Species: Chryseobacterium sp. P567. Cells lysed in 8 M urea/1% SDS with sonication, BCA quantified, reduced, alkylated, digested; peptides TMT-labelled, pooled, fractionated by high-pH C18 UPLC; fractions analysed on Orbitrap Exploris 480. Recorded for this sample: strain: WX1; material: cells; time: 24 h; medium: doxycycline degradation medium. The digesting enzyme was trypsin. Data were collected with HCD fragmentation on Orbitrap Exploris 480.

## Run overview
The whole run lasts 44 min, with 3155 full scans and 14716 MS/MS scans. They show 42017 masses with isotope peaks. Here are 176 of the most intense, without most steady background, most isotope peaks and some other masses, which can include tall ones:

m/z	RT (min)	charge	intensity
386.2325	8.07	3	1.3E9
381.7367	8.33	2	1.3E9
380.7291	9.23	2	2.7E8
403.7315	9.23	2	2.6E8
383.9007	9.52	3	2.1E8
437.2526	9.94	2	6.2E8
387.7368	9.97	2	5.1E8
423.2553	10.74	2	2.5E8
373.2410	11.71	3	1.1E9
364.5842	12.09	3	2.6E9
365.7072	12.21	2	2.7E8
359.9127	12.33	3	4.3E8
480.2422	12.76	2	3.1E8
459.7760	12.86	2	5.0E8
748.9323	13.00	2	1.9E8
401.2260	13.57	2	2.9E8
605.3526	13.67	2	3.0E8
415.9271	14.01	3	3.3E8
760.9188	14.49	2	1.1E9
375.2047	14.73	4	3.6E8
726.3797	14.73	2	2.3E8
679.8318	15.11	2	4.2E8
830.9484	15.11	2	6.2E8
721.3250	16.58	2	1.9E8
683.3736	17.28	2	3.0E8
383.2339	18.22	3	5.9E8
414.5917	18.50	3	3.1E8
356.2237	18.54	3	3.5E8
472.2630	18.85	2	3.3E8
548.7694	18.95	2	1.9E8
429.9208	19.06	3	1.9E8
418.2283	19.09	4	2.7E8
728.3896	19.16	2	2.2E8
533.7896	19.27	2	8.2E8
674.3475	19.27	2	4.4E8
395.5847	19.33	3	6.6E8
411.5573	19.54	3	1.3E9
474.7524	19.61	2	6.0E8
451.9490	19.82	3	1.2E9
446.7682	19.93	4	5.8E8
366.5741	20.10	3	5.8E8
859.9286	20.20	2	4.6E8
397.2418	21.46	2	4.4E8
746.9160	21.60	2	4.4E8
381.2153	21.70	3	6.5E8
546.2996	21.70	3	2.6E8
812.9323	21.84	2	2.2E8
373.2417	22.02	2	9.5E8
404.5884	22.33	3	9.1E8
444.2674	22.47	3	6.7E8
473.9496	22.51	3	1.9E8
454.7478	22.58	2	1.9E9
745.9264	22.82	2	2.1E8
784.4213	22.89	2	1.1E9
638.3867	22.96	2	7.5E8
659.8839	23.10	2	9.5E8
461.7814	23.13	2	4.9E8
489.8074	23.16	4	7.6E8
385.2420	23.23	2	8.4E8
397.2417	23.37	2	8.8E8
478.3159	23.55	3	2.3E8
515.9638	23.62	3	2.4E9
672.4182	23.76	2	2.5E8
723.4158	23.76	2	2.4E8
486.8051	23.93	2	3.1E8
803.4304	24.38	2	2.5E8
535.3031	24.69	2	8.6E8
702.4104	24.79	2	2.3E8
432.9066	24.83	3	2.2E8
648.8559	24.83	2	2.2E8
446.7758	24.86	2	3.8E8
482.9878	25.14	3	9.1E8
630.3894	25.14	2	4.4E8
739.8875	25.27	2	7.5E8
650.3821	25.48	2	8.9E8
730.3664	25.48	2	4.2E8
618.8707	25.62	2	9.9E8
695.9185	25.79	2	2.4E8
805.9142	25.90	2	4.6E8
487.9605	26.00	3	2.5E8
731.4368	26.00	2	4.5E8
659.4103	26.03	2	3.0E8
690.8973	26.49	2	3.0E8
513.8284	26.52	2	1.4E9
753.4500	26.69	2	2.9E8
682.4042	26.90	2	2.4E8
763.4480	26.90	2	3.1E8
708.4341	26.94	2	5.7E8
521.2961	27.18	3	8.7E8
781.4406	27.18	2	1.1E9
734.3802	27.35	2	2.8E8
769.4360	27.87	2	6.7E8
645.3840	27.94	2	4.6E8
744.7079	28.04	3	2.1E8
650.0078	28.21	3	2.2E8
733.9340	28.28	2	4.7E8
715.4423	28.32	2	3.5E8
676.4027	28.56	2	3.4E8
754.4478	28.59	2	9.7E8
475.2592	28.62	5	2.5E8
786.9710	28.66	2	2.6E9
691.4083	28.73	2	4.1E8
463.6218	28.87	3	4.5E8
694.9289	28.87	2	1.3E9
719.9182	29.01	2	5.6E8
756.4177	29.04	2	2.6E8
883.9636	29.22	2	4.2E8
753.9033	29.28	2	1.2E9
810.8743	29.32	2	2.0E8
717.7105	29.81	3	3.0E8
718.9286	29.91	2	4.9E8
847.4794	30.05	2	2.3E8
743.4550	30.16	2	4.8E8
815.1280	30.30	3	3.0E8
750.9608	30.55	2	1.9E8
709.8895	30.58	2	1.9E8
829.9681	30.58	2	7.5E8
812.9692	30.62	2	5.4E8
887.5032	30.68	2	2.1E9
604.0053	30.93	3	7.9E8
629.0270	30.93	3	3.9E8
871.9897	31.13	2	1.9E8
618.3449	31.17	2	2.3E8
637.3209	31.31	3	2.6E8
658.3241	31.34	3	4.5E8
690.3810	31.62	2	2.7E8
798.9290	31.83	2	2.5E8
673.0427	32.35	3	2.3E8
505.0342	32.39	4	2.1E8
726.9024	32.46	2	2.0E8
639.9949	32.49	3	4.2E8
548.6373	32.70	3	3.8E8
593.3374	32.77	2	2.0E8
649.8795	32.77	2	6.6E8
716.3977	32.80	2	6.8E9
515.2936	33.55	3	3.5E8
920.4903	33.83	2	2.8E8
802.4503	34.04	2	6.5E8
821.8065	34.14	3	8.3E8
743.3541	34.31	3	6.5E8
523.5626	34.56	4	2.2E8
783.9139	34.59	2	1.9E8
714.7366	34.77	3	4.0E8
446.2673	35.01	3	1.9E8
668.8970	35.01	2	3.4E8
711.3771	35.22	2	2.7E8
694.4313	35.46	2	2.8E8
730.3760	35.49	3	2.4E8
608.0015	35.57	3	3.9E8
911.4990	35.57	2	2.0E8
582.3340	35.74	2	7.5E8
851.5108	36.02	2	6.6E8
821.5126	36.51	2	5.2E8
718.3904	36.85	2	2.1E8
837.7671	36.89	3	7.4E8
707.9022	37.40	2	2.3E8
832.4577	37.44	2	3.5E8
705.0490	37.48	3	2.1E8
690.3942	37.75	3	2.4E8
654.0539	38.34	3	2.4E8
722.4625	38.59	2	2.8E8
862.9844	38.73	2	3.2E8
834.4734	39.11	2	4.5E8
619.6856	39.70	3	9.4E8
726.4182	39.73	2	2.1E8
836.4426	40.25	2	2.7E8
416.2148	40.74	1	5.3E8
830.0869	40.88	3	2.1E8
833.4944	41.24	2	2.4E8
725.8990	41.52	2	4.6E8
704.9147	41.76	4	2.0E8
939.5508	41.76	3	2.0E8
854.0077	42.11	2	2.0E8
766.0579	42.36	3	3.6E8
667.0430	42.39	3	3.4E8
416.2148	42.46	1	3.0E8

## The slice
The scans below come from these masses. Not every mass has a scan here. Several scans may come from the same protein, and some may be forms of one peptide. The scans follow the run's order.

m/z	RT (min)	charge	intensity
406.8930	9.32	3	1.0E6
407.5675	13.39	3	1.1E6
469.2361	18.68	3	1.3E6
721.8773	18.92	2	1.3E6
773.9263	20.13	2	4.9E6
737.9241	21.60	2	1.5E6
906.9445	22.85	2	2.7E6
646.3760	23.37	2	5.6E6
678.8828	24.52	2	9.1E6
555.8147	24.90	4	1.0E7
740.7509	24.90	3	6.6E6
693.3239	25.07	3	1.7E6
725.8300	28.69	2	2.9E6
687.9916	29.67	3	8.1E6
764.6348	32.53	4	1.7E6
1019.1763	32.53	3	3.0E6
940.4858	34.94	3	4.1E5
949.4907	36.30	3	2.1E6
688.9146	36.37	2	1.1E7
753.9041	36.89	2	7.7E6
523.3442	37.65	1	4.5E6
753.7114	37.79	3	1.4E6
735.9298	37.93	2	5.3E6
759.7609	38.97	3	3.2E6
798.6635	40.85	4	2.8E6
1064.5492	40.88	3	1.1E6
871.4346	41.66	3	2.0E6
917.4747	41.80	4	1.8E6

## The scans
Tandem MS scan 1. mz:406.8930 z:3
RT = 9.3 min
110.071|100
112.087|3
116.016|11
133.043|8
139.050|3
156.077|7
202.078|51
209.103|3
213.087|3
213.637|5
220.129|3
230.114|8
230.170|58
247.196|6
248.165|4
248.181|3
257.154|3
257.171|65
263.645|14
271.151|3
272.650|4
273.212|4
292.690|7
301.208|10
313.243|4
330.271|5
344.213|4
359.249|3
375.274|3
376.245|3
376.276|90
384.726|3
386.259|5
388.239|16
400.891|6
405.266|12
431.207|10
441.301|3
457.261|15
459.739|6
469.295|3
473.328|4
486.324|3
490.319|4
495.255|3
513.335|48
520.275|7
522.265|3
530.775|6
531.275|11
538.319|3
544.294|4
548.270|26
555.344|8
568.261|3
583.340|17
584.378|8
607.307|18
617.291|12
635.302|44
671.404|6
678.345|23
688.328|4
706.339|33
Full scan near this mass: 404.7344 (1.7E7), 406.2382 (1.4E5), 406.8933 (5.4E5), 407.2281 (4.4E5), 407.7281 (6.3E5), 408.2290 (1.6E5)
Peak assignments:
376.28 → y1 +K(+229.16)
513.34 → y2 +H
257.17 → y2 2+
584.38 → y3 +A
292.69 → y3 2+
671.40 → y4 +S
459.74 → y6 2+ +SC(+57.02)
301.21 → b1 +(+229.16)-A
388.24 → b2 +S
548.27 → b3 +C(+57.02)
635.30 → b4 +S
706.34 → b5 +A
359.25 → y1-NH3
617.29 → b4-H2O
688.33 → b5-H2O
273.21 → a1
520.28 → a3
607.31 → a4
678.35 → a5
400.89 → precursor-H2O 3+
209.10 → internal AH
110.07 → imm(H)
133.04 → imm(C(cam))
230.17 → tag ion
Proposed peptide: (+229.16)-ASC(+57.02)SAHK(+229.16) - 0.99

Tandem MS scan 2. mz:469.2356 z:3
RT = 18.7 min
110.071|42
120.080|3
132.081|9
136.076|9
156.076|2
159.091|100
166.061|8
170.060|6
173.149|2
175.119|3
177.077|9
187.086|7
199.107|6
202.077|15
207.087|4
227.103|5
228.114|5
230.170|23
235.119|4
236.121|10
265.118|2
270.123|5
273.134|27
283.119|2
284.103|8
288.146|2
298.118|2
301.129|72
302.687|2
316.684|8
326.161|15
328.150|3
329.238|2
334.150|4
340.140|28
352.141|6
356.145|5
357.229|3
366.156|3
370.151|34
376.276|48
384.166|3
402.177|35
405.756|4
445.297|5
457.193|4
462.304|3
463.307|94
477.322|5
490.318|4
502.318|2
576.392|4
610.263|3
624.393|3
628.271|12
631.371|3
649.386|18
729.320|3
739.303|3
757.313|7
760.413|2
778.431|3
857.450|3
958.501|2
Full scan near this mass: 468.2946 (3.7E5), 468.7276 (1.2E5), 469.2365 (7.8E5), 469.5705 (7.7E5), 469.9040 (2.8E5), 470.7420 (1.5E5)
Peak assignments:
376.28 → y1 +K(+229.16)
463.31 → y2 +S
649.39 → y3 +W
778.43 → y4 +E
301.13 → b2 +HY
402.18 → b3 +T
628.27 → b5 +PE
757.31 → b6 +E
445.30 → y2-H2O
631.37 → y3-H2O
316.68 → y3-NH3 2+
760.41 → y4-H2O
283.12 → b2-H2O
384.17 → b3-H2O
610.26 → b5-H2O
739.30 → b6-H2O
273.13 → a2
729.32 → a6
199.11 → internal TP
227.10 → internal PE
265.12 → internal YT
328.15 → internal TPE
356.15 → internal PEE
457.19 → internal TPEE
110.07 → imm(H)
136.08 → imm(Y)
159.09 → imm(W)
230.17 → tag ion
Proposed peptide: HYTPEEWSK(+229.16) - 0.99

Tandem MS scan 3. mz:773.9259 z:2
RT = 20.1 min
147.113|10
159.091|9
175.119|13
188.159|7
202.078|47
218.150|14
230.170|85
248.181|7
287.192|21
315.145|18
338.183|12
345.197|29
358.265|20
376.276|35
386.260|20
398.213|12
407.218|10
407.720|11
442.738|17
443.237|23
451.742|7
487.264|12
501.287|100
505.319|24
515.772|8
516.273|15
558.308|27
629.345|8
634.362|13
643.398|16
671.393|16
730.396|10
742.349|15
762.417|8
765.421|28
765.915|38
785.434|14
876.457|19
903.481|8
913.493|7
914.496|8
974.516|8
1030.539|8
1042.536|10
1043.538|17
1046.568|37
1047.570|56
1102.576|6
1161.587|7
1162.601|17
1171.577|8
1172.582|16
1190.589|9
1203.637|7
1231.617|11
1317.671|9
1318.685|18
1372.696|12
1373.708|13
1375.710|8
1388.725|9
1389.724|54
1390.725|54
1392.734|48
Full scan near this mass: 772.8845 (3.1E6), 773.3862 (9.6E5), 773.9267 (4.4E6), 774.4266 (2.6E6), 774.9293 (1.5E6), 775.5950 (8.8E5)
Peak assignments:
376.28 → y1 +K(+229.16)
505.32 → y2 +E
634.36 → y3 +E
762.42 → y4 +Q
876.46 → y5 +N
1046.57 → y7 +GI
1161.59 → y8 +D
287.19 → b1 +(+229.16)-G
386.26 → b2 +V
501.29 → b3 +D
558.31 → b4 +G
671.39 → b5 +I
785.43 → b6 +N
913.49 → b7 +Q
1042.54 → b8 +E
1171.58 → b9 +E
358.27 → a2
643.40 → a5
765.42 → precursor-NH3 2+
230.17 → tag ion
914.50 → b7 isotope
Proposed peptide: (+229.16)-GVDGINQEEK(+229.16) - 0.99

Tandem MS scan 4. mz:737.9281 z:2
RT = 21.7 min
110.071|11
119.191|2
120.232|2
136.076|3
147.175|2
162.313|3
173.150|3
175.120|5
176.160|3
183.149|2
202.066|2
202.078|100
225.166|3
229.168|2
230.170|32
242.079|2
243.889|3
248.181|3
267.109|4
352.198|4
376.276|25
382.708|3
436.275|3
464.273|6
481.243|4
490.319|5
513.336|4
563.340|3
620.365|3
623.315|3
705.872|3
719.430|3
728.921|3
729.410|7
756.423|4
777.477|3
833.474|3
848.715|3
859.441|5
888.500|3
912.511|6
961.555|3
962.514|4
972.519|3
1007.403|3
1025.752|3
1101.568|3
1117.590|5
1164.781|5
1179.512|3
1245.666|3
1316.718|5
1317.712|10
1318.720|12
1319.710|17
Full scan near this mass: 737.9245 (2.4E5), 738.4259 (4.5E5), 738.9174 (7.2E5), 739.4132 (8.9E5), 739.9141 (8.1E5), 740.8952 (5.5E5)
Peak assignments:
376.28 → y1 +K(+229.16)
513.34 → y2 +H
756.42 → y4 +NE
912.51 → y6 +GV
464.27 → b2 +(+229.16)-SF
563.34 → b3 +V
620.37 → b4 +G
719.43 → b5 +V
833.47 → b6 +N
962.51 → b7 +E
436.28 → a2
728.92 → precursor-H2O 2+
729.41 → precursor-NH3 2+
110.07 → imm(H)
230.17 → tag ion
Proposed peptide: (+229.16)-SFVGVNEHK(+229.16) - 0.90

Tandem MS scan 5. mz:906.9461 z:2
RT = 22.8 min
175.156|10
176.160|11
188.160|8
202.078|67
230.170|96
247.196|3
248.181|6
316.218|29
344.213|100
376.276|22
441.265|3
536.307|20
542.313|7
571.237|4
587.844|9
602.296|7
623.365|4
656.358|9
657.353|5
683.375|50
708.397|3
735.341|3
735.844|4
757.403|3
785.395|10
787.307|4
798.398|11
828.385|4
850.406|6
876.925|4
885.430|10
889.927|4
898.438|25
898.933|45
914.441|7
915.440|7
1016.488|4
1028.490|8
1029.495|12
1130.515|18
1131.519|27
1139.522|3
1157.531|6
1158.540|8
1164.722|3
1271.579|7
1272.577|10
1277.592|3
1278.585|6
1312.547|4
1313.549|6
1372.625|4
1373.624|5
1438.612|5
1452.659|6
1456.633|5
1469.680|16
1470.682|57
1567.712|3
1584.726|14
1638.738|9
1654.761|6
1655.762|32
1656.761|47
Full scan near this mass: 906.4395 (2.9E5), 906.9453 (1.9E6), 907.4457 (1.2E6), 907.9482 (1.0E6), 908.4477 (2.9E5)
Peak assignments:
376.28 → y1 +K(+229.16)
536.31 → y2 +C(+57.02)
683.38 → y3 +F
798.40 → y4 +D
1028.49 → y6 +ET
1157.53 → y7 +E
1271.58 → y8 +N
1372.63 → y9 +T
1469.68 → y10 +P
735.34 → y10 2+
344.21 → b1 +(+229.16)-N
441.27 → b2 +P
542.31 → b3 +T
656.36 → b4 +N
785.40 → b5 +E
914.44 → b6 +E
1130.52 → b8 +TD
1277.59 → b9 +F
1139.52 → y7-H2O
1452.66 → y10-NH3
316.22 → a1
757.40 → a5
898.44 → precursor-NH3 2+
571.24 → internal PTNEE
230.17 → tag ion
735.84 → y10 2+ isotope
898.93 → precursor-NH3 2+ isotope
915.44 → b6 isotope
1158.54 → y7 isotope
1272.58 → y8 isotope
1373.62 → y9 isotope
Proposed peptide: (+229.16)-NPTNEETDFC(+57.02)K(+229.16) - 0.99

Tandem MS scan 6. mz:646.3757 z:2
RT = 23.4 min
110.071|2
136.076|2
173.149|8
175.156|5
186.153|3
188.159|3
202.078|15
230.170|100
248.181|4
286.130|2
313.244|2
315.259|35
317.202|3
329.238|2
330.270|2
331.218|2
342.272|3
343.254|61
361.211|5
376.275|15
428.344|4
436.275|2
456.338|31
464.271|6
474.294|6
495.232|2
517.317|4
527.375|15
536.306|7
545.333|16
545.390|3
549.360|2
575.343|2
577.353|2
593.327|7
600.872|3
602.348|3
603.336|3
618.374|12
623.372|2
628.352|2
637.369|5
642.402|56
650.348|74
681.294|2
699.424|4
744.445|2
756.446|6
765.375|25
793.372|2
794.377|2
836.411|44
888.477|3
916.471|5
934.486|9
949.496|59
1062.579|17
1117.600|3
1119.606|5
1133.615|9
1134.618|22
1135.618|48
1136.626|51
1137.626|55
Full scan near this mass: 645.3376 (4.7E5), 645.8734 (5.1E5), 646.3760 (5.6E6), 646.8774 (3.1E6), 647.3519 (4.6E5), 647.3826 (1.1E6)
Peak assignments:
376.28 → y1 +K(+229.16)
536.31 → y2 +C(+57.02)
593.33 → y3 +G
650.35 → y4 +G
765.38 → y5 +D
836.41 → y6 +A
949.50 → y7 +I
343.25 → b1 +(+229.16)-I
456.34 → b2 +I
527.38 → b3 +A
642.40 → b4 +D
699.42 → b5 +G
756.45 → b6 +G
916.47 → b7 +C(+57.02)
315.26 → a1
428.34 → a2
888.48 → a7
637.37 → precursor-H2O 2+
230.17 → tag ion
Proposed peptide: (+229.16)-IIADGGC(+57.02)K(+229.16) - 0.99

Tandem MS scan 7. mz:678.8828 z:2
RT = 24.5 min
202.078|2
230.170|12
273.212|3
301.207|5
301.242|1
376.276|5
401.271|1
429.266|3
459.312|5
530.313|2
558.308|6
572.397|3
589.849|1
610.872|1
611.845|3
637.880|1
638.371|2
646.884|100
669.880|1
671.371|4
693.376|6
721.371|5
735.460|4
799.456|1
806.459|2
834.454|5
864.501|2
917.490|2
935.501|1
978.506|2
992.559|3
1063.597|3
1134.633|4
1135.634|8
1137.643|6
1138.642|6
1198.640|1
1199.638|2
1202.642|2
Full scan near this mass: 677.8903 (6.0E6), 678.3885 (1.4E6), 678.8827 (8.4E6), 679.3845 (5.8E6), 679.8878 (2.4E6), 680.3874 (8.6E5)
Peak assignments:
376.28 → y1 +K(+229.16)
799.46 → y4 +YLM(+15.99)
301.21 → b1 +(+229.16)-A
429.27 → b2 +Q
558.31 → b3 +E
721.37 → b4 +Y
834.45 → b5 +L
459.31 → y2-CH4SO
572.40 → y3-CH4SO
735.46 → y4-CH4SO
864.50 → y5-CH4SO
992.56 → y6-CH4SO
917.49 → b6-CH4SO
273.21 → a1
401.27 → a2
530.31 → a3
693.38 → a4
806.46 → a5
646.88 → precursor-CH4SO 2+
669.88 → precursor-H2O 2+
230.17 → tag ion
Proposed peptide: (+229.16)-AQEYLM(+15.99)K(+229.16) - 0.99

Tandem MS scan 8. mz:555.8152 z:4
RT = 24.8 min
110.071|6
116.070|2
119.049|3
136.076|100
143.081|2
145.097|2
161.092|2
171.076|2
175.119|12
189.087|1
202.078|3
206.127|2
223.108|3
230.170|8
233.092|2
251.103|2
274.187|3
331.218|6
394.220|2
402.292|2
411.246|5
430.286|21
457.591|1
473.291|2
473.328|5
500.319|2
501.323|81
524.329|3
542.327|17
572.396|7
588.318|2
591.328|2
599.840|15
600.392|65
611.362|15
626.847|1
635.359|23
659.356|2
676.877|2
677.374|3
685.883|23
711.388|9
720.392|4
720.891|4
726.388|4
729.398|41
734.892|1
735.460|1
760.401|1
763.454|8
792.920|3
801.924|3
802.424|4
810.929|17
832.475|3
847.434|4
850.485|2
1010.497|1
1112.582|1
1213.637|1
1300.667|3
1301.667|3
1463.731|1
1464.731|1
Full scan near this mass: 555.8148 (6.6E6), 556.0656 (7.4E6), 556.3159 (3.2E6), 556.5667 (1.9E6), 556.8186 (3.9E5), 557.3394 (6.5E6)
Peak assignments:
175.12 → y1 +R
274.19 → y2 +V
411.25 → y3 +H
206.13 → y3 2+
524.33 → y4 +L
611.36 → y5 +S
726.39 → y6 +D
542.33 → y7 2+ +K(+229.16)
599.84 → y8 2+ +D
635.36 → y9 2+ +A
685.88 → y10 2+ +T
457.59 → y10 3+
729.40 → y11 2+ +S
810.93 → y12 2+ +Y
331.22 → b1 +(+229.16)-T
430.29 → b2 +V
501.32 → b3 +A
600.39 → b4 +V
763.45 → b5 +Y
850.49 → b6 +S
394.22 → y3-NH3
591.33 → y8-NH3 2+
626.85 → y9-NH3 2+
676.88 → y10-H2O 2+
677.37 → y10-NH3 2+
720.39 → y11-H2O 2+
720.89 → y11-NH3 2+
801.92 → y12-H2O 2+
802.42 → y12-NH3 2+
832.48 → b6-H2O
402.29 → a2
473.33 → a3
572.40 → a4
735.46 → a5
161.09 → internal ST-CO
171.08 → internal ST-H2O
189.09 → internal ST
223.11 → internal YS-CO
233.09 → internal YS-H2O
251.10 → internal YS
473.29 → internal DK(+229.16)
588.32 → internal DK(+229.16)D
659.36 → internal ADK(+229.16)D
110.07 → imm(H)
136.08 → imm(Y)
230.17 → tag ion
Proposed peptide: (+229.16)-TVAVYSTADK(+229.16)DSLHVR - 0.99

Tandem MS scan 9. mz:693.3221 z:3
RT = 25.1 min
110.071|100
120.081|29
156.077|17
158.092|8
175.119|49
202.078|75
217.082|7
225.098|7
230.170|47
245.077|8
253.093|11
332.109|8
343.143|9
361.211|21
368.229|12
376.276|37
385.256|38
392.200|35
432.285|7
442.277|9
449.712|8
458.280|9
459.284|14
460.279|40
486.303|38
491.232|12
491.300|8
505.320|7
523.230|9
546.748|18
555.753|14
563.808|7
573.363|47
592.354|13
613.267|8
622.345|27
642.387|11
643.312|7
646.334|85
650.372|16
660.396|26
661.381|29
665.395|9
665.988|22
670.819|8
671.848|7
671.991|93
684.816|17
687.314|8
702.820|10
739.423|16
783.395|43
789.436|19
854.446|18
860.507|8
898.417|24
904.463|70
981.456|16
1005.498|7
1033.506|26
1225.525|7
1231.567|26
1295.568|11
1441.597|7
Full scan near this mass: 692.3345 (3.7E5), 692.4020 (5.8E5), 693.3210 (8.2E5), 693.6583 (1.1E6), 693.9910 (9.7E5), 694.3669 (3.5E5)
Peak assignments:
175.12 → y1 +R
385.26 → y3 +PL
486.30 → y4 +T
646.33 → y5 +C(+57.02)
783.40 → y6 +H
392.20 → y6 2+
898.42 → y7 +D
449.71 → y7 2+
523.23 → y8 2+ +M(+15.99)
361.21 → b1 +(+229.16)-M
460.28 → b2 +V
573.36 → b3 +L
660.40 → b4 +S
789.44 → b5 +E
904.46 → b6 +D
1033.51 → b7 +E
1295.57 → b9 +M(+15.99)D
158.09 → y1-NH3
368.23 → y3-NH3
981.46 → y8-CH4SO
491.23 → y8-CH4SO 2+
1225.53 → y10-CH4SO
1441.60 → y12-CH4SO
642.39 → b4-H2O
1231.57 → b9-CH4SO
432.29 → a2
671.99 → precursor-CH4SO 3+
687.31 → precursor-H2O 3+
217.08 → internal SE
225.10 → internal DH-CO
245.08 → internal ED
253.09 → internal DH
332.11 → internal SED
110.07 → imm(H)
230.17 → tag ion
Proposed peptide: (+229.16)-MVLSEDEM(+15.99)DHC(+57.02)TPLR - 0.99

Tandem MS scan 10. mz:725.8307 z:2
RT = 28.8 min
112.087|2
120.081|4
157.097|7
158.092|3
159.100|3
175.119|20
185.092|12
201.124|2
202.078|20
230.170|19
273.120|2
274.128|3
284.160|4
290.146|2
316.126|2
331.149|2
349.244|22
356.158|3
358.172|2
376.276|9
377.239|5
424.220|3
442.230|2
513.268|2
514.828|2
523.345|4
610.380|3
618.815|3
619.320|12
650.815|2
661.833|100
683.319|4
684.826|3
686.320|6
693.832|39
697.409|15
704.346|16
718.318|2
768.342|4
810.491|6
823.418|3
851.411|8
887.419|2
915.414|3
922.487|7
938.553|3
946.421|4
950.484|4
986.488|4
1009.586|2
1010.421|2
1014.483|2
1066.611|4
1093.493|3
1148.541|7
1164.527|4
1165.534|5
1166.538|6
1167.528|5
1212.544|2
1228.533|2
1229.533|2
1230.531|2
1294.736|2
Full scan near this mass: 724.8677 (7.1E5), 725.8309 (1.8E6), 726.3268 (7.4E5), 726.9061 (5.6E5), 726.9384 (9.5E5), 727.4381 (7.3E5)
Peak assignments:
175.12 → y1 +R
290.15 → y2 +D
683.32 → y5 +FVM(+15.99)
377.24 → b1 +(+229.16)-F
768.34 → b4 +M(+15.99)ED
915.41 → b5 +F
1014.48 → b6 +V
158.09 → y1-NH3
273.12 → y2-NH3
619.32 → y5-CH4SO
1010.42 → y8-CH4SO
704.35 → b4-CH4SO
851.41 → b5-CH4SO
950.48 → b6-CH4SO
1212.54 → b8-CH4SO
349.24 → a1
887.42 → a5
986.49 → a6
693.83 → precursor-CH4SO 2+
112.09 → imm(R-NH3)
120.08 → imm(F)
230.17 → tag ion
Proposed peptide: (+229.16)-FM(+15.99)EDFVM(+15.99)DR - 0.99

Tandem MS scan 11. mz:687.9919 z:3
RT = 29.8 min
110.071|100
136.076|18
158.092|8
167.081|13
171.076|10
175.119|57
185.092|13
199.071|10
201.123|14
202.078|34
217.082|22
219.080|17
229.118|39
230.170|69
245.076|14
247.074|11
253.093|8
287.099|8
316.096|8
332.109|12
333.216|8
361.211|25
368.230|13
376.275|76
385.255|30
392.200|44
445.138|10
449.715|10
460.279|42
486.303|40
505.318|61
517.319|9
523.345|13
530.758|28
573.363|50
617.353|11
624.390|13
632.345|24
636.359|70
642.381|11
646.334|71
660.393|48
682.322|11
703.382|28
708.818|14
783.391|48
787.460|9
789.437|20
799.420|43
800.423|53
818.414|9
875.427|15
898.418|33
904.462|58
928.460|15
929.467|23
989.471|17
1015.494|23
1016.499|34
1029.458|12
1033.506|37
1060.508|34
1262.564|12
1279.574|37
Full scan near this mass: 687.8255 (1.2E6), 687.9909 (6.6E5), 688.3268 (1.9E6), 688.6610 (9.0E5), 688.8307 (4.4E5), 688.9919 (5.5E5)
Against scan 9, the neutral mass is about 15.99 Da lighter. Shared peaks include that scan's y1, y3, y4, y5, y6, y6 2+, y7 and y7 2+. Shifted by that mass: scan 9's b9 to 1279.57.
Peak assignments:
175.12 → y1 +R
385.26 → y3 +PL
486.30 → y4 +T
646.33 → y5 +C(+57.02)
783.39 → y6 +H
392.20 → y6 2+
898.42 → y7 +D
449.72 → y7 2+
1029.46 → y8 +M
361.21 → b1 +(+229.16)-M
460.28 → b2 +V
573.36 → b3 +L
660.39 → b4 +S
789.44 → b5 +E
904.46 → b6 +D
1033.51 → b7 +E
1279.57 → b9 +MD
708.82 → b10 2+ +H
158.09 → y1-NH3
368.23 → y3-NH3
642.38 → b4-H2O
1015.49 → b7-H2O
333.22 → a1
682.32 → precursor-NH3 3+
199.07 → internal SE-H2O
201.12 → internal LS
217.08 → internal SE
219.08 → internal MD-CO
245.08 → internal ED
247.07 → internal MD
253.09 → internal DH
332.11 → internal SED
110.07 → imm(H)
230.17 → tag ion
Proposed peptide: (+229.16)-MVLSEDEMDHC(+57.02)TPLR - 0.99

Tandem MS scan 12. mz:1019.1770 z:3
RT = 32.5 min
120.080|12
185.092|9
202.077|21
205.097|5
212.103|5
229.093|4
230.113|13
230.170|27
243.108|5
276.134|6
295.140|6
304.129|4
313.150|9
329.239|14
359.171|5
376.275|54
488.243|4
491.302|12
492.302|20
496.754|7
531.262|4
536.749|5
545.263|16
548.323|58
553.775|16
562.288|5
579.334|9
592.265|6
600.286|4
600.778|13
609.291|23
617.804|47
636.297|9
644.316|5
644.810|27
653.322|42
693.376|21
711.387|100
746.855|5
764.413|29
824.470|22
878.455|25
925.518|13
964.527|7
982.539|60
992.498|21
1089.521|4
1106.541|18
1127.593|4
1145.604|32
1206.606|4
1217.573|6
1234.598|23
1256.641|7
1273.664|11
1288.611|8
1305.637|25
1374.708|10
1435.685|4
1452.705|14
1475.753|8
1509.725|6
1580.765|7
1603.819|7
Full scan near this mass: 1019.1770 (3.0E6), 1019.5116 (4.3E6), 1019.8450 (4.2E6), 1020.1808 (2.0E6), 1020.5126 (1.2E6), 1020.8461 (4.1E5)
Peak assignments:
376.28 → y1 +K(+229.16)
491.30 → y2 +D
548.32 → y3 +G
711.39 → y4 +Y
824.47 → y5 +I
925.52 → y6 +T
982.54 → y7 +G
1145.60 → y8 +Y
1273.66 → y9 +Q
1374.71 → y10 +T
1475.75 → y11 +T
1603.82 → y13 +GA
329.24 → b1 +(+229.16)-V
492.30 → b2 +Y
579.33 → b3 +S
693.38 → b4 +N
764.41 → b5 +A
878.46 → b6 +N
992.50 → b7 +N
1106.54 → b8 +N
1234.60 → b9 +Q
1305.64 → b10 +A
1452.71 → b11 +F
1509.73 → b12 +G
1580.77 → b13 +A
964.53 → y7-H2O
1127.59 → y8-H2O
1256.64 → y9-NH3
1217.57 → b9-NH3
1288.61 → b10-NH3
1435.69 → b11-NH3
1206.61 → a9
205.10 → internal FG
212.10 → internal TQ-H2O
229.09 → internal NN
230.11 → internal TQ
243.11 → internal NQ
276.13 → internal AFG
120.08 → imm(F)
230.17 → tag ion
Proposed peptide: (+229.16)-VYSNANNNQAFGATTQYGTIYGDK(+229.16) - 0.99

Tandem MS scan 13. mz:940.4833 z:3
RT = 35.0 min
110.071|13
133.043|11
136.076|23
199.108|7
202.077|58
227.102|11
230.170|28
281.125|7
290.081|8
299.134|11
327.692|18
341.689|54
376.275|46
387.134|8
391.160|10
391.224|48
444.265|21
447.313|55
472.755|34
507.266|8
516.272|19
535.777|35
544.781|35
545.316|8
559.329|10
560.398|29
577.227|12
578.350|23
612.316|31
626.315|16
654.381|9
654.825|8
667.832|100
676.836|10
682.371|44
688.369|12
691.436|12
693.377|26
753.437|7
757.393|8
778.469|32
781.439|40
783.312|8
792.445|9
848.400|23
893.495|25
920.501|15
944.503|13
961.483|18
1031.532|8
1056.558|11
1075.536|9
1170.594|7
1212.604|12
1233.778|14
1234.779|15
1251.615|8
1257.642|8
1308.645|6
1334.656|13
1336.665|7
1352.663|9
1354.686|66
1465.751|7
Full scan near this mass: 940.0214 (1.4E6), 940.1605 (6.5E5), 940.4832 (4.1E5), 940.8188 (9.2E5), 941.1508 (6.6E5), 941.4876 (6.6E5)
Peak assignments:
376.28 → y1 +K(+229.16)
447.31 → y2 +A
560.40 → y3 +I
691.44 → y4 +M
778.47 → y5 +S
893.50 → y6 +D
1056.56 → y7 +Y
1170.59 → y8 +N
1257.64 → y9 +S
1354.69 → y10 +P
444.27 → b2 +(+229.16)-VD
545.32 → b3 +T
682.37 → b4 +H
341.69 → b4 2+
781.44 → b5 +V
391.22 → b5 2+
944.50 → b6 +Y
472.76 → b6 2+
1031.53 → b7 +S
516.27 → b7 2+
544.78 → b8 2+ +G
1251.62 → b9 +Y
626.32 → b9 2+
1352.66 → b10 +T
676.84 → b10 2+
1465.75 → b11 +I
1336.67 → y10-H2O
507.27 → b7-H2O 2+
535.78 → b8-H2O 2+
1334.66 → b10-H2O
667.83 → b10-H2O 2+
654.38 → a4
281.13 → internal PSN-H2O
299.13 → internal PSN
577.23 → internal PSNYD
110.07 → imm(H)
136.08 → imm(Y)
230.17 → tag ion
Proposed peptide: (+229.16)-VDTHVYSGYTIPSNYDSMIAK(+229.16) - 0.99

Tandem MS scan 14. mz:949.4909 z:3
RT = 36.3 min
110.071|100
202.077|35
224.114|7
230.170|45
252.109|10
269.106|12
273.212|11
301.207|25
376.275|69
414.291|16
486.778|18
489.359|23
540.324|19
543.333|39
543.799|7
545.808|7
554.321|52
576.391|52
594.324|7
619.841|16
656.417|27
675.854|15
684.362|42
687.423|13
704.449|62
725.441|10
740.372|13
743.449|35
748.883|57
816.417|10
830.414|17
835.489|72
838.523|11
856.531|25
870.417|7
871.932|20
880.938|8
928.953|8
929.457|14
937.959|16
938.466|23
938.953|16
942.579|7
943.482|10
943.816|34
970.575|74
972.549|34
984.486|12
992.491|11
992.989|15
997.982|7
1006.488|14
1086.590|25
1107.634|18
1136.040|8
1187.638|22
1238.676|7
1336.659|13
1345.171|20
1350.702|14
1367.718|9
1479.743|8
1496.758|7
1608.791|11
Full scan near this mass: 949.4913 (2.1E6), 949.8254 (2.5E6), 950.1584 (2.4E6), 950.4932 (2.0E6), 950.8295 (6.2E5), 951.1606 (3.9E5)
Peak assignments: nothing assigned
Proposed peptide: unknown

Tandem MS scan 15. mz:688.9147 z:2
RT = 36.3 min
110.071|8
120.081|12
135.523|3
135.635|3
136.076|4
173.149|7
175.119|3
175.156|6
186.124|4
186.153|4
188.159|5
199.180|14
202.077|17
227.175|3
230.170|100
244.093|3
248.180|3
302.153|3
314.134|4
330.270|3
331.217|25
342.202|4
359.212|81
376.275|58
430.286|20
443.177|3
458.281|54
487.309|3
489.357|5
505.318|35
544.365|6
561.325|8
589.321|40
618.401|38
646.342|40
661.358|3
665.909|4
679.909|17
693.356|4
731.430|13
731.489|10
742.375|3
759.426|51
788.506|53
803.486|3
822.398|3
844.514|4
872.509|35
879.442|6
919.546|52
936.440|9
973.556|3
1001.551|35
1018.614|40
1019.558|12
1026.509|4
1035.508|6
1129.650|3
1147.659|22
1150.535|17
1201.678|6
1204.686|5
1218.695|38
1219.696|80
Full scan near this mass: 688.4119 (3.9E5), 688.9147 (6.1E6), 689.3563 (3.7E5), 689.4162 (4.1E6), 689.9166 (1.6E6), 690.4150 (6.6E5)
Peak assignments:
376.28 → y1 +K(+229.16)
505.32 → y2 +E
618.40 → y3 +L
731.49 → y4 +L
788.51 → y5 +G
919.55 → y6 +M
1018.61 → y7 +V
359.21 → b1 +(+229.16)-E
458.28 → b2 +V
589.32 → b3 +M
646.34 → b4 +G
759.43 → b5 +L
872.51 → b6 +L
1001.55 → b7 +E
487.31 → y2-H2O
331.22 → a1
430.29 → a2
561.33 → a3
731.43 → a5
844.51 → a6
973.56 → a7
679.91 → precursor-H2O 2+
199.18 → internal LL-CO
227.18 → internal LL
302.15 → internal MGL
230.17 → tag ion
Proposed peptide: (+229.16)-EVMGLLEK(+229.16) - 0.50; else (+229.16)-EVMGILEK(+229.16) - 0.50
These differ only by I and L, which have the same mass.

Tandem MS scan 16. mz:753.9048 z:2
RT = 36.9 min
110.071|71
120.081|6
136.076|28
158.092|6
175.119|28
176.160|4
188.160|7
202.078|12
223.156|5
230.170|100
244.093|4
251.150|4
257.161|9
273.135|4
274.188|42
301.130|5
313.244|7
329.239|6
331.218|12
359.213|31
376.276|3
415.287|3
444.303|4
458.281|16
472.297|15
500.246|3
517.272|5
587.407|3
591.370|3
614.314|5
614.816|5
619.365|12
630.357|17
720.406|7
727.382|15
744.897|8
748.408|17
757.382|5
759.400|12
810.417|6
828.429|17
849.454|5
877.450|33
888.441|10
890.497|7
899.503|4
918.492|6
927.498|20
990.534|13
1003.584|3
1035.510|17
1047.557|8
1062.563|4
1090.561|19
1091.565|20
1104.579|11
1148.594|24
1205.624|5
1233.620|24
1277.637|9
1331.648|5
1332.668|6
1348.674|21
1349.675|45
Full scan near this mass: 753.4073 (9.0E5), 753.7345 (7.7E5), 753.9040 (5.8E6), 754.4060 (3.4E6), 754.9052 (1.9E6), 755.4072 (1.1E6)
Peak assignments:
175.12 → y1 +R
274.19 → y2 +V
517.27 → y5 +GGE
630.36 → y6 +L
759.40 → y7 +E
888.44 → y8 +E
1035.51 → y9 +F
1148.59 → y10 +L
359.21 → b1 +(+229.16)-E
472.30 → b2 +L
619.37 → b3 +F
748.41 → b4 +E
877.45 → b5 +E
990.53 → b6 +L
1047.56 → b7 +G
1104.58 → b8 +G
1233.62 → b9 +E
158.09 → y1-NH3
257.16 → y2-NH3
500.25 → y5-NH3
331.22 → a1
444.30 → a2
591.37 → a3
849.45 → a5
1205.62 → a9
744.90 → precursor-H2O 2+
244.09 → internal GGE
120.08 → imm(F)
230.17 → tag ion
Proposed peptide: (+229.16)-ELFEELGGEVR - 0.99

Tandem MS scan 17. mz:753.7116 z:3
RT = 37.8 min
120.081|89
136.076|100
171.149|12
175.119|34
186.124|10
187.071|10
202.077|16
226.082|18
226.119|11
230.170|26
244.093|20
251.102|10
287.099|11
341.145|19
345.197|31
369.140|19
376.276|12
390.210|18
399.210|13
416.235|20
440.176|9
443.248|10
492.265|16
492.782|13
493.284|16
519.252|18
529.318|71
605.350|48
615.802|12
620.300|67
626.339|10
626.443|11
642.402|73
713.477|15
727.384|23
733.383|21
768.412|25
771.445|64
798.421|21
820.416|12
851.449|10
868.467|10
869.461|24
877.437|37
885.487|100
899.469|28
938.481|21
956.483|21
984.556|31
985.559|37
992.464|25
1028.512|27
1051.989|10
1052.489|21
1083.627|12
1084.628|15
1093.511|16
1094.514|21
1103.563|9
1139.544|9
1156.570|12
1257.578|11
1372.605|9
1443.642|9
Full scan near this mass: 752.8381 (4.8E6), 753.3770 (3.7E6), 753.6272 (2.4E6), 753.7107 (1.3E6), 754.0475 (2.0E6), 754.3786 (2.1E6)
Peak assignments:
175.12 → y1 +R
399.21 → y3 +SH
626.34 → y5 +NI
727.38 → y6 +T
798.42 → y7 +A
899.47 → y8 +T
1028.51 → y9 +E
1156.57 → y10 +Q
345.20 → b1 +(+229.16)-N(+0.98)
492.27 → b2 +F
605.35 → b3 +I
768.41 → b4 +Y
869.46 → b5 +T
1103.56 → b7 +SF
1139.54 → y10-NH3
851.45 → b5-H2O
938.48 → b6-H2O
120.08 → imm(F)
136.08 → imm(Y)
230.17 → tag ion
Proposed peptide: (+229.16)-N(+0.98)FIYTSFQETATNISHR - 0.99

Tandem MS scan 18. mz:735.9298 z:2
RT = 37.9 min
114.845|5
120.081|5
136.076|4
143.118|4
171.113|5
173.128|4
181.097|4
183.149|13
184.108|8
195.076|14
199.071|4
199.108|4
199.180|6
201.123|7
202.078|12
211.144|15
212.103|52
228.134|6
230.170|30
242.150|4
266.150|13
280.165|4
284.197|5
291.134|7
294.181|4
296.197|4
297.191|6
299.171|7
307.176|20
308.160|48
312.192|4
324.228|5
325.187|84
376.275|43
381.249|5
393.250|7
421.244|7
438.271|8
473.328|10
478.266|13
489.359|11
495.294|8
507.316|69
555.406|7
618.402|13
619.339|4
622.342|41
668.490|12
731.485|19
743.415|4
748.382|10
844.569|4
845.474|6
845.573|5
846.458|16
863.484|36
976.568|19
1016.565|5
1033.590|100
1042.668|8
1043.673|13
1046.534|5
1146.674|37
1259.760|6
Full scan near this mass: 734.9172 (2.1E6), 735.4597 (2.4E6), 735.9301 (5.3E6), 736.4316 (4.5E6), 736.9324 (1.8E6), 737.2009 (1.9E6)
Peak assignments:
376.28 → y1 +K(+229.16)
507.32 → y2 +M
622.34 → y3 +D
863.48 → y5 +QL
976.57 → y6 +L
1033.59 → y7 +G
1146.67 → y8 +I
1259.76 → y9 +L
212.10 → b2 +NP
325.19 → b3 +L
438.27 → b4 +I
495.29 → b5 +G
845.47 → y5-H2O
846.46 → y5-NH3
1016.57 → y7-NH3
195.08 → b2-NH3
307.18 → b3-H2O
308.16 → b3-NH3
421.24 → b4-NH3
478.27 → b5-NH3
184.11 → a2
297.19 → a3
143.12 → internal IG-CO
171.11 → internal IG
183.15 → internal PL-CO
211.14 → internal PL
242.15 → internal LQ
284.20 → internal LIG
299.17 → internal GLQ
324.23 → internal PLI
381.25 → internal PLIG
230.17 → tag ion
Proposed peptide: NPLIGLQLDMK(+229.16) - 0.99

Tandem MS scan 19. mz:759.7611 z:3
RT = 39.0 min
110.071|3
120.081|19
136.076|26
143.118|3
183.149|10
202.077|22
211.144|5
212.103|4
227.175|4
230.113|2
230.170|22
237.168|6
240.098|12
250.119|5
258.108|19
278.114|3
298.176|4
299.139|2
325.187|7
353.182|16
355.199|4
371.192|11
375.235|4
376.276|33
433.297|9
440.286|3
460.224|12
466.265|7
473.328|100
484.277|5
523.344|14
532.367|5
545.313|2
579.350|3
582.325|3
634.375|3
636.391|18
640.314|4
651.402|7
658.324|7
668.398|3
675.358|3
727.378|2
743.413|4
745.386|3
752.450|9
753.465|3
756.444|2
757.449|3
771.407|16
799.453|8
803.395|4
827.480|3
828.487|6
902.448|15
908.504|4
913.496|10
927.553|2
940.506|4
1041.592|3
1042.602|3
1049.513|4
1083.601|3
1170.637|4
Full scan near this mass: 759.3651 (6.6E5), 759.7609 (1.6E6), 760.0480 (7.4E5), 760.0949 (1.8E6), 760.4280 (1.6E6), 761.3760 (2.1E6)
Peak assignments:
376.28 → y1 +K(+229.16)
473.33 → y2 +P
237.17 → y2 2+
636.39 → y3 +Y
799.45 → y4 +Y
913.50 → y5 +N
1083.60 → y7 +GI
1170.64 → y8 +S
258.11 → b2 +EQ
371.19 → b3 +I
484.28 → b4 +L
668.40 → b6 +LA
240.10 → b2-H2O
353.18 → b3-H2O
466.27 → b4-H2O
579.35 → b5-H2O
230.11 → a2
183.15 → internal PI-CO
211.14 → internal PI
227.18 → internal IL
250.12 → internal NY-CO
278.11 → internal NY
298.18 → internal PIS
355.20 → internal PISG
582.33 → internal PISGIN
136.08 → imm(Y)
230.17 → tag ion
Proposed peptide: EQILLAAGTPISGINYYPK(+229.16) - 0.99

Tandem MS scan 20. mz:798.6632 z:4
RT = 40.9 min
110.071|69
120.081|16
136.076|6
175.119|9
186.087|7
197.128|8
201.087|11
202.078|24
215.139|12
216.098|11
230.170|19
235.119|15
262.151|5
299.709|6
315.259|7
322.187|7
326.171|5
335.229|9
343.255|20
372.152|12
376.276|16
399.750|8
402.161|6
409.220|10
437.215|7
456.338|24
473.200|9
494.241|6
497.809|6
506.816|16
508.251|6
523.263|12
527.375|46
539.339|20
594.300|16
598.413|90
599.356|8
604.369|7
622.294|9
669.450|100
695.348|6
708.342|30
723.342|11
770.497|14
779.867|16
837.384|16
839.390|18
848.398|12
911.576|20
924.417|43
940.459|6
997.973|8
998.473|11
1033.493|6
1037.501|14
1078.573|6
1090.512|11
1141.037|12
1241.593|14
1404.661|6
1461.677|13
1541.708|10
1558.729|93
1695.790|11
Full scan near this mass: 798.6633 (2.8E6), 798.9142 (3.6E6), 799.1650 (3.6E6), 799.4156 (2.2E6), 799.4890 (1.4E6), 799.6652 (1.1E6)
Peak assignments:
175.12 → y1 +R
262.15 → y2 +S
409.22 → y3 +F
523.26 → y4 +N
594.30 → y5 +A
708.34 → y6 +N
837.38 → y7 +E
924.42 → y8 +S
1037.50 → y9 +L
1241.59 → y11 +GF
1404.66 → y12 +Y
1461.68 → y13 +G
1558.73 → y14 +P
779.87 → y14 2+
1695.79 → y15 +H
848.40 → y15 2+
940.46 → y17 2+ +AI
997.97 → y18 2+ +D
1033.49 → y19 2+ +A
1090.51 → y20 2+ +N
1141.04 → y21 2+ +T
343.26 → b1 +(+229.16)-I
456.34 → b2 +I
527.38 → b3 +A
598.41 → b4 +A
669.45 → b5 +A
911.58 → b7 +EI
1541.71 → y14-NH3
839.39 → y15-H2O 2+
315.26 → a1
186.09 → internal NA
197.13 → internal IT-H2O
201.09 → internal AE
215.14 → internal IT
216.10 → internal TN
235.12 → internal HP
322.19 → internal AIH
372.15 → internal NADA
402.16 → internal TNAD
437.22 → internal DAIH
110.07 → imm(H)
120.08 → imm(F)
136.08 → imm(Y)
230.17 → tag ion
998.47 → y18 2+ isotope
Proposed peptide: (+229.16)-IIAAAEITNADAIHPGYGFLSENANFSR - 0.99

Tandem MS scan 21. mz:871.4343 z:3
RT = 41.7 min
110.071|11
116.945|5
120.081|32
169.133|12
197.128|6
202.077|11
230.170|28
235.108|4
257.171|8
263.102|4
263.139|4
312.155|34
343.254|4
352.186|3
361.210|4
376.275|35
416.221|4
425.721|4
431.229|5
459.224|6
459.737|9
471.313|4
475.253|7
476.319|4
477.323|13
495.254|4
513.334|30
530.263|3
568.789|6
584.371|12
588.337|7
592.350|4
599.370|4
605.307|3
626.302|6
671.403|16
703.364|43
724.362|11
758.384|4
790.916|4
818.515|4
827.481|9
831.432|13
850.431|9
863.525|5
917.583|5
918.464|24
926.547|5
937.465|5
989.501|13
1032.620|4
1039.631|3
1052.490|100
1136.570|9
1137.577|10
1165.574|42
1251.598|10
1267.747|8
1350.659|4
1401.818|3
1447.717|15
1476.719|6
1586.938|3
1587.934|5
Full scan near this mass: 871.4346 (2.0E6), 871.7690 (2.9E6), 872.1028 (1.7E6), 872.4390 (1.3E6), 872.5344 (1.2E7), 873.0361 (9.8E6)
Against scan 1, the neutral mass is about 1393.62 Da heavier. The peaks in common include that scan's y1, y2, y2 2+, y3, y4 and y6 2+.
Peak assignments:
376.28 → y1 +K(+229.16)
513.33 → y2 +H
257.17 → y2 2+
584.37 → y3 +A
671.40 → y4 +S
831.43 → y5 +C(+57.02)
416.22 → y5 2+
918.46 → y6 +S
459.74 → y6 2+
989.50 → y7 +A
495.25 → y7 2+
1136.57 → y8 +F
568.79 → y8 2+
1251.60 → y9 +D
626.30 → y9 2+
1350.66 → y10 +V
1447.72 → y11 +P
724.36 → y11 2+
361.21 → b1 +(+229.16)-M
475.25 → b2 +N
588.34 → b3 +L
703.36 → b4 +D
850.43 → b5 +F
937.47 → b6 +S
1052.49 → b7 +D
1165.57 → b8 +I
1476.72 → b11 +PVD
1137.58 → a8
169.13 → internal PV-CO
197.13 → internal PV
235.11 → internal FS
263.10 → internal DF
312.16 → internal PVD
459.22 → internal PVDF
530.26 → internal PVDFA
110.07 → imm(H)
120.08 → imm(F)
230.17 → tag ion
Proposed peptide: (+229.16)-MNLDFSDIPVDFASC(+57.02)SAHK(+229.16) - 0.99

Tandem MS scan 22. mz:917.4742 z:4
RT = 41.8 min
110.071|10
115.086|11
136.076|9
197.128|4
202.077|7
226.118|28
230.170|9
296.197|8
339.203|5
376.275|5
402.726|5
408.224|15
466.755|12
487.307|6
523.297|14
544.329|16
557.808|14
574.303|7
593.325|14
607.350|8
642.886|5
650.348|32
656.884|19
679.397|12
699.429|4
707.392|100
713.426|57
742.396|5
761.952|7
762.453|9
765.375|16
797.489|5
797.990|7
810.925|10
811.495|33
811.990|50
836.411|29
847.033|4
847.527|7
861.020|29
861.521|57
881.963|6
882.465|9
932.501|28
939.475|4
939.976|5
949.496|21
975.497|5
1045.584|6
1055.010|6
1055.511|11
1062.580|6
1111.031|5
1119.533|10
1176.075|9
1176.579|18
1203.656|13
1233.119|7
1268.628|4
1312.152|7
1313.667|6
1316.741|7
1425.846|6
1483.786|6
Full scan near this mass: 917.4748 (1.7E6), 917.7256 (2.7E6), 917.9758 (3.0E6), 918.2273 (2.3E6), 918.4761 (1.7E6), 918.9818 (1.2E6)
Relative to scan 6, the neutral mass is about 2375.13 Da heavier. Shared peaks include scan 6's y1, y3, y4, y5, y6 and y7.
Peak assignments:
376.28 → y1 +K(+229.16)
593.33 → y3 +GC(+57.02)
650.35 → y4 +G
765.38 → y5 +D
836.41 → y6 +A
949.50 → y7 +I
1062.58 → y8 +I
1483.79 → y13
742.40 → y13 2+
810.93 → y14 2+ +H
881.96 → y16 2+ +AA
939.48 → y17 2+ +D
1055.01 → y19 2+ +C(+57.02)A
1119.53 → y20 2+ +E
1176.08 → y21 2+ +I
487.31 → b3 +(+229.16)-TGV
544.33 → b4 +G
707.39 → b5 +Y
932.50 → b7 +PQ
1045.58 → b8 +L
1203.66 → b10 +SA
1316.74 → b11 +I
679.40 → a5
226.12 → internal PQ
339.20 → internal PQL
110.07 → imm(H)
136.08 → imm(Y)
230.17 → tag ion
882.47 → y16 2+ isotope
939.98 → y17 2+ isotope
1055.51 → y19 2+ isotope
1176.58 → y21 2+ isotope
Proposed peptide: (+229.16)-TGVGYPQLSAIIEC(+57.02)ADAAHGLGGHIIADGGC(+57.02)K(+229.16) - 0.99

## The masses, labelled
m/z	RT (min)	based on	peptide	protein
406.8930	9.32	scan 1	(+229.16)-ASC(+57.02)SAHK(+229.16)	cysteine desulfurase (A0A411DQU7)
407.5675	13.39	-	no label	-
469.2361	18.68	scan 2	HYTPEEWSK(+229.16)	guaC
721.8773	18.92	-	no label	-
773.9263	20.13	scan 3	(+229.16)-GVDGINQEEK(+229.16)	Acyl-ACP desaturase (A0A1Z3W039)
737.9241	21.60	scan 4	(+229.16)-SFVGVNEHK(+229.16)	DUF5074 domain-containing protein (A0A411DNU2)
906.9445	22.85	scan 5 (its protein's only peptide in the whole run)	(+229.16)-NPTNEETDFC(+57.02)K(+229.16)	Zn-dependent protease (A0A411DJK9) (rests on one peptide)
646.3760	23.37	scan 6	(+229.16)-IIADGGC(+57.02)K(+229.16)	guaC
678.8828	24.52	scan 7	(+229.16)-AQEYLM(+15.99)K(+229.16)	Acyl-ACP desaturase (A0A1Z3W039)
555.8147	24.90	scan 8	(+229.16)-TVAVYSTADK(+229.16)DSLHVR	accC
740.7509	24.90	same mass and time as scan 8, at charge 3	(+229.16)-TVAVYSTADK(+229.16)DSLHVR	accC
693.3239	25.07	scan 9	(+229.16)-MVLSEDEM(+15.99)DHC(+57.02)TPLR	cysteine desulfurase (A0A411DQU7)
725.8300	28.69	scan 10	(+229.16)-FM(+15.99)EDFVM(+15.99)DR	accC
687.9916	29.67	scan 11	(+229.16)-MVLSEDEMDHC(+57.02)TPLR	cysteine desulfurase (A0A411DQU7)
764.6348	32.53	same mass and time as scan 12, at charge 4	(+229.16)-VYSNANNNQAFGATTQYGTIYGDK(+229.16)	DUF5074 domain-containing protein (A0A411DNU2)
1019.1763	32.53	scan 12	(+229.16)-VYSNANNNQAFGATTQYGTIYGDK(+229.16)	DUF5074 domain-containing protein (A0A411DNU2)
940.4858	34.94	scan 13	(+229.16)-VDTHVYSGYTIPSNYDSMIAK(+229.16)	accC
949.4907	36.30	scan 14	no label	-
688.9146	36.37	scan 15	(+229.16)-EVMGLLEK(+229.16) (I or L uncertain)	Acyl-ACP desaturase (A0A1Z3W039)
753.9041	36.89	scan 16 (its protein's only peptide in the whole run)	(+229.16)-ELFEELGGEVR	L-2-hydroxyglutarate oxidase (A0AAD1DUT1) (rests on one peptide)
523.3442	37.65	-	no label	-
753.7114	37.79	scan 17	(+229.16)-N(+0.98)FIYTSFQETATNISHR	Acyl-ACP desaturase (A0A1Z3W039)
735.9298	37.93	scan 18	NPLIGLQLDMK(+229.16)	cysteine desulfurase (A0A411DQU7)
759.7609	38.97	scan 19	EQILLAAGTPISGINYYPK(+229.16)	accC
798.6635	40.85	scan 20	(+229.16)-IIAAAEITNADAIHPGYGFLSENANFSR	accC
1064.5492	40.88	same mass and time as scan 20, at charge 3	(+229.16)-IIAAAEITNADAIHPGYGFLSENANFSR	accC
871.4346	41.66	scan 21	(+229.16)-MNLDFSDIPVDFASC(+57.02)SAHK(+229.16)	cysteine desulfurase (A0A411DQU7)
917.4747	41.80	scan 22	(+229.16)-TGVGYPQLSAIIEC(+57.02)ADAAHGLGGHIIADGGC(+57.02)K(+229.16)	guaC

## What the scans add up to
- Scans 1, 9, 11, 18 and 21: 4 peptides of cysteine desulfurase (EU348_16790, A0A411DQU7, Chryseobacterium indologenes). These scans cover residues 185-203, 308-318 and 341-355 of its 391 residues.
- Scans 2, 6 and 22: 3 peptides of GMP reductase (guaC, A0A411DS25, Chryseobacterium indologenes). These scans cover residues 78-86 and 192-223 of its 345 residues.
- Scans 3, 7, 15 and 17: 4 peptides of Acyl-ACP desaturase (EG352_01820, A0A1Z3W039, Chryseobacterium indologenes). These scans cover residues 9-16, 88-97, 156-172 and 293-299 of its 325 residues.
- Scans 4 and 12: 2 peptides of DUF5074 domain-containing protein (EU348_12560, A0A411DNU2, Chryseobacterium indologenes). These scans cover residues 266-289 and 335-343 of its 752 residues.
- Scans 8, 10, 13, 19 and 20: 5 peptides of Biotin carboxylase (accC, A0A1Z3W569, Chryseobacterium indologenes). These scans cover residues 28-43, 66-93, 311-329, 366-386 and 438-446 of its 451 residues.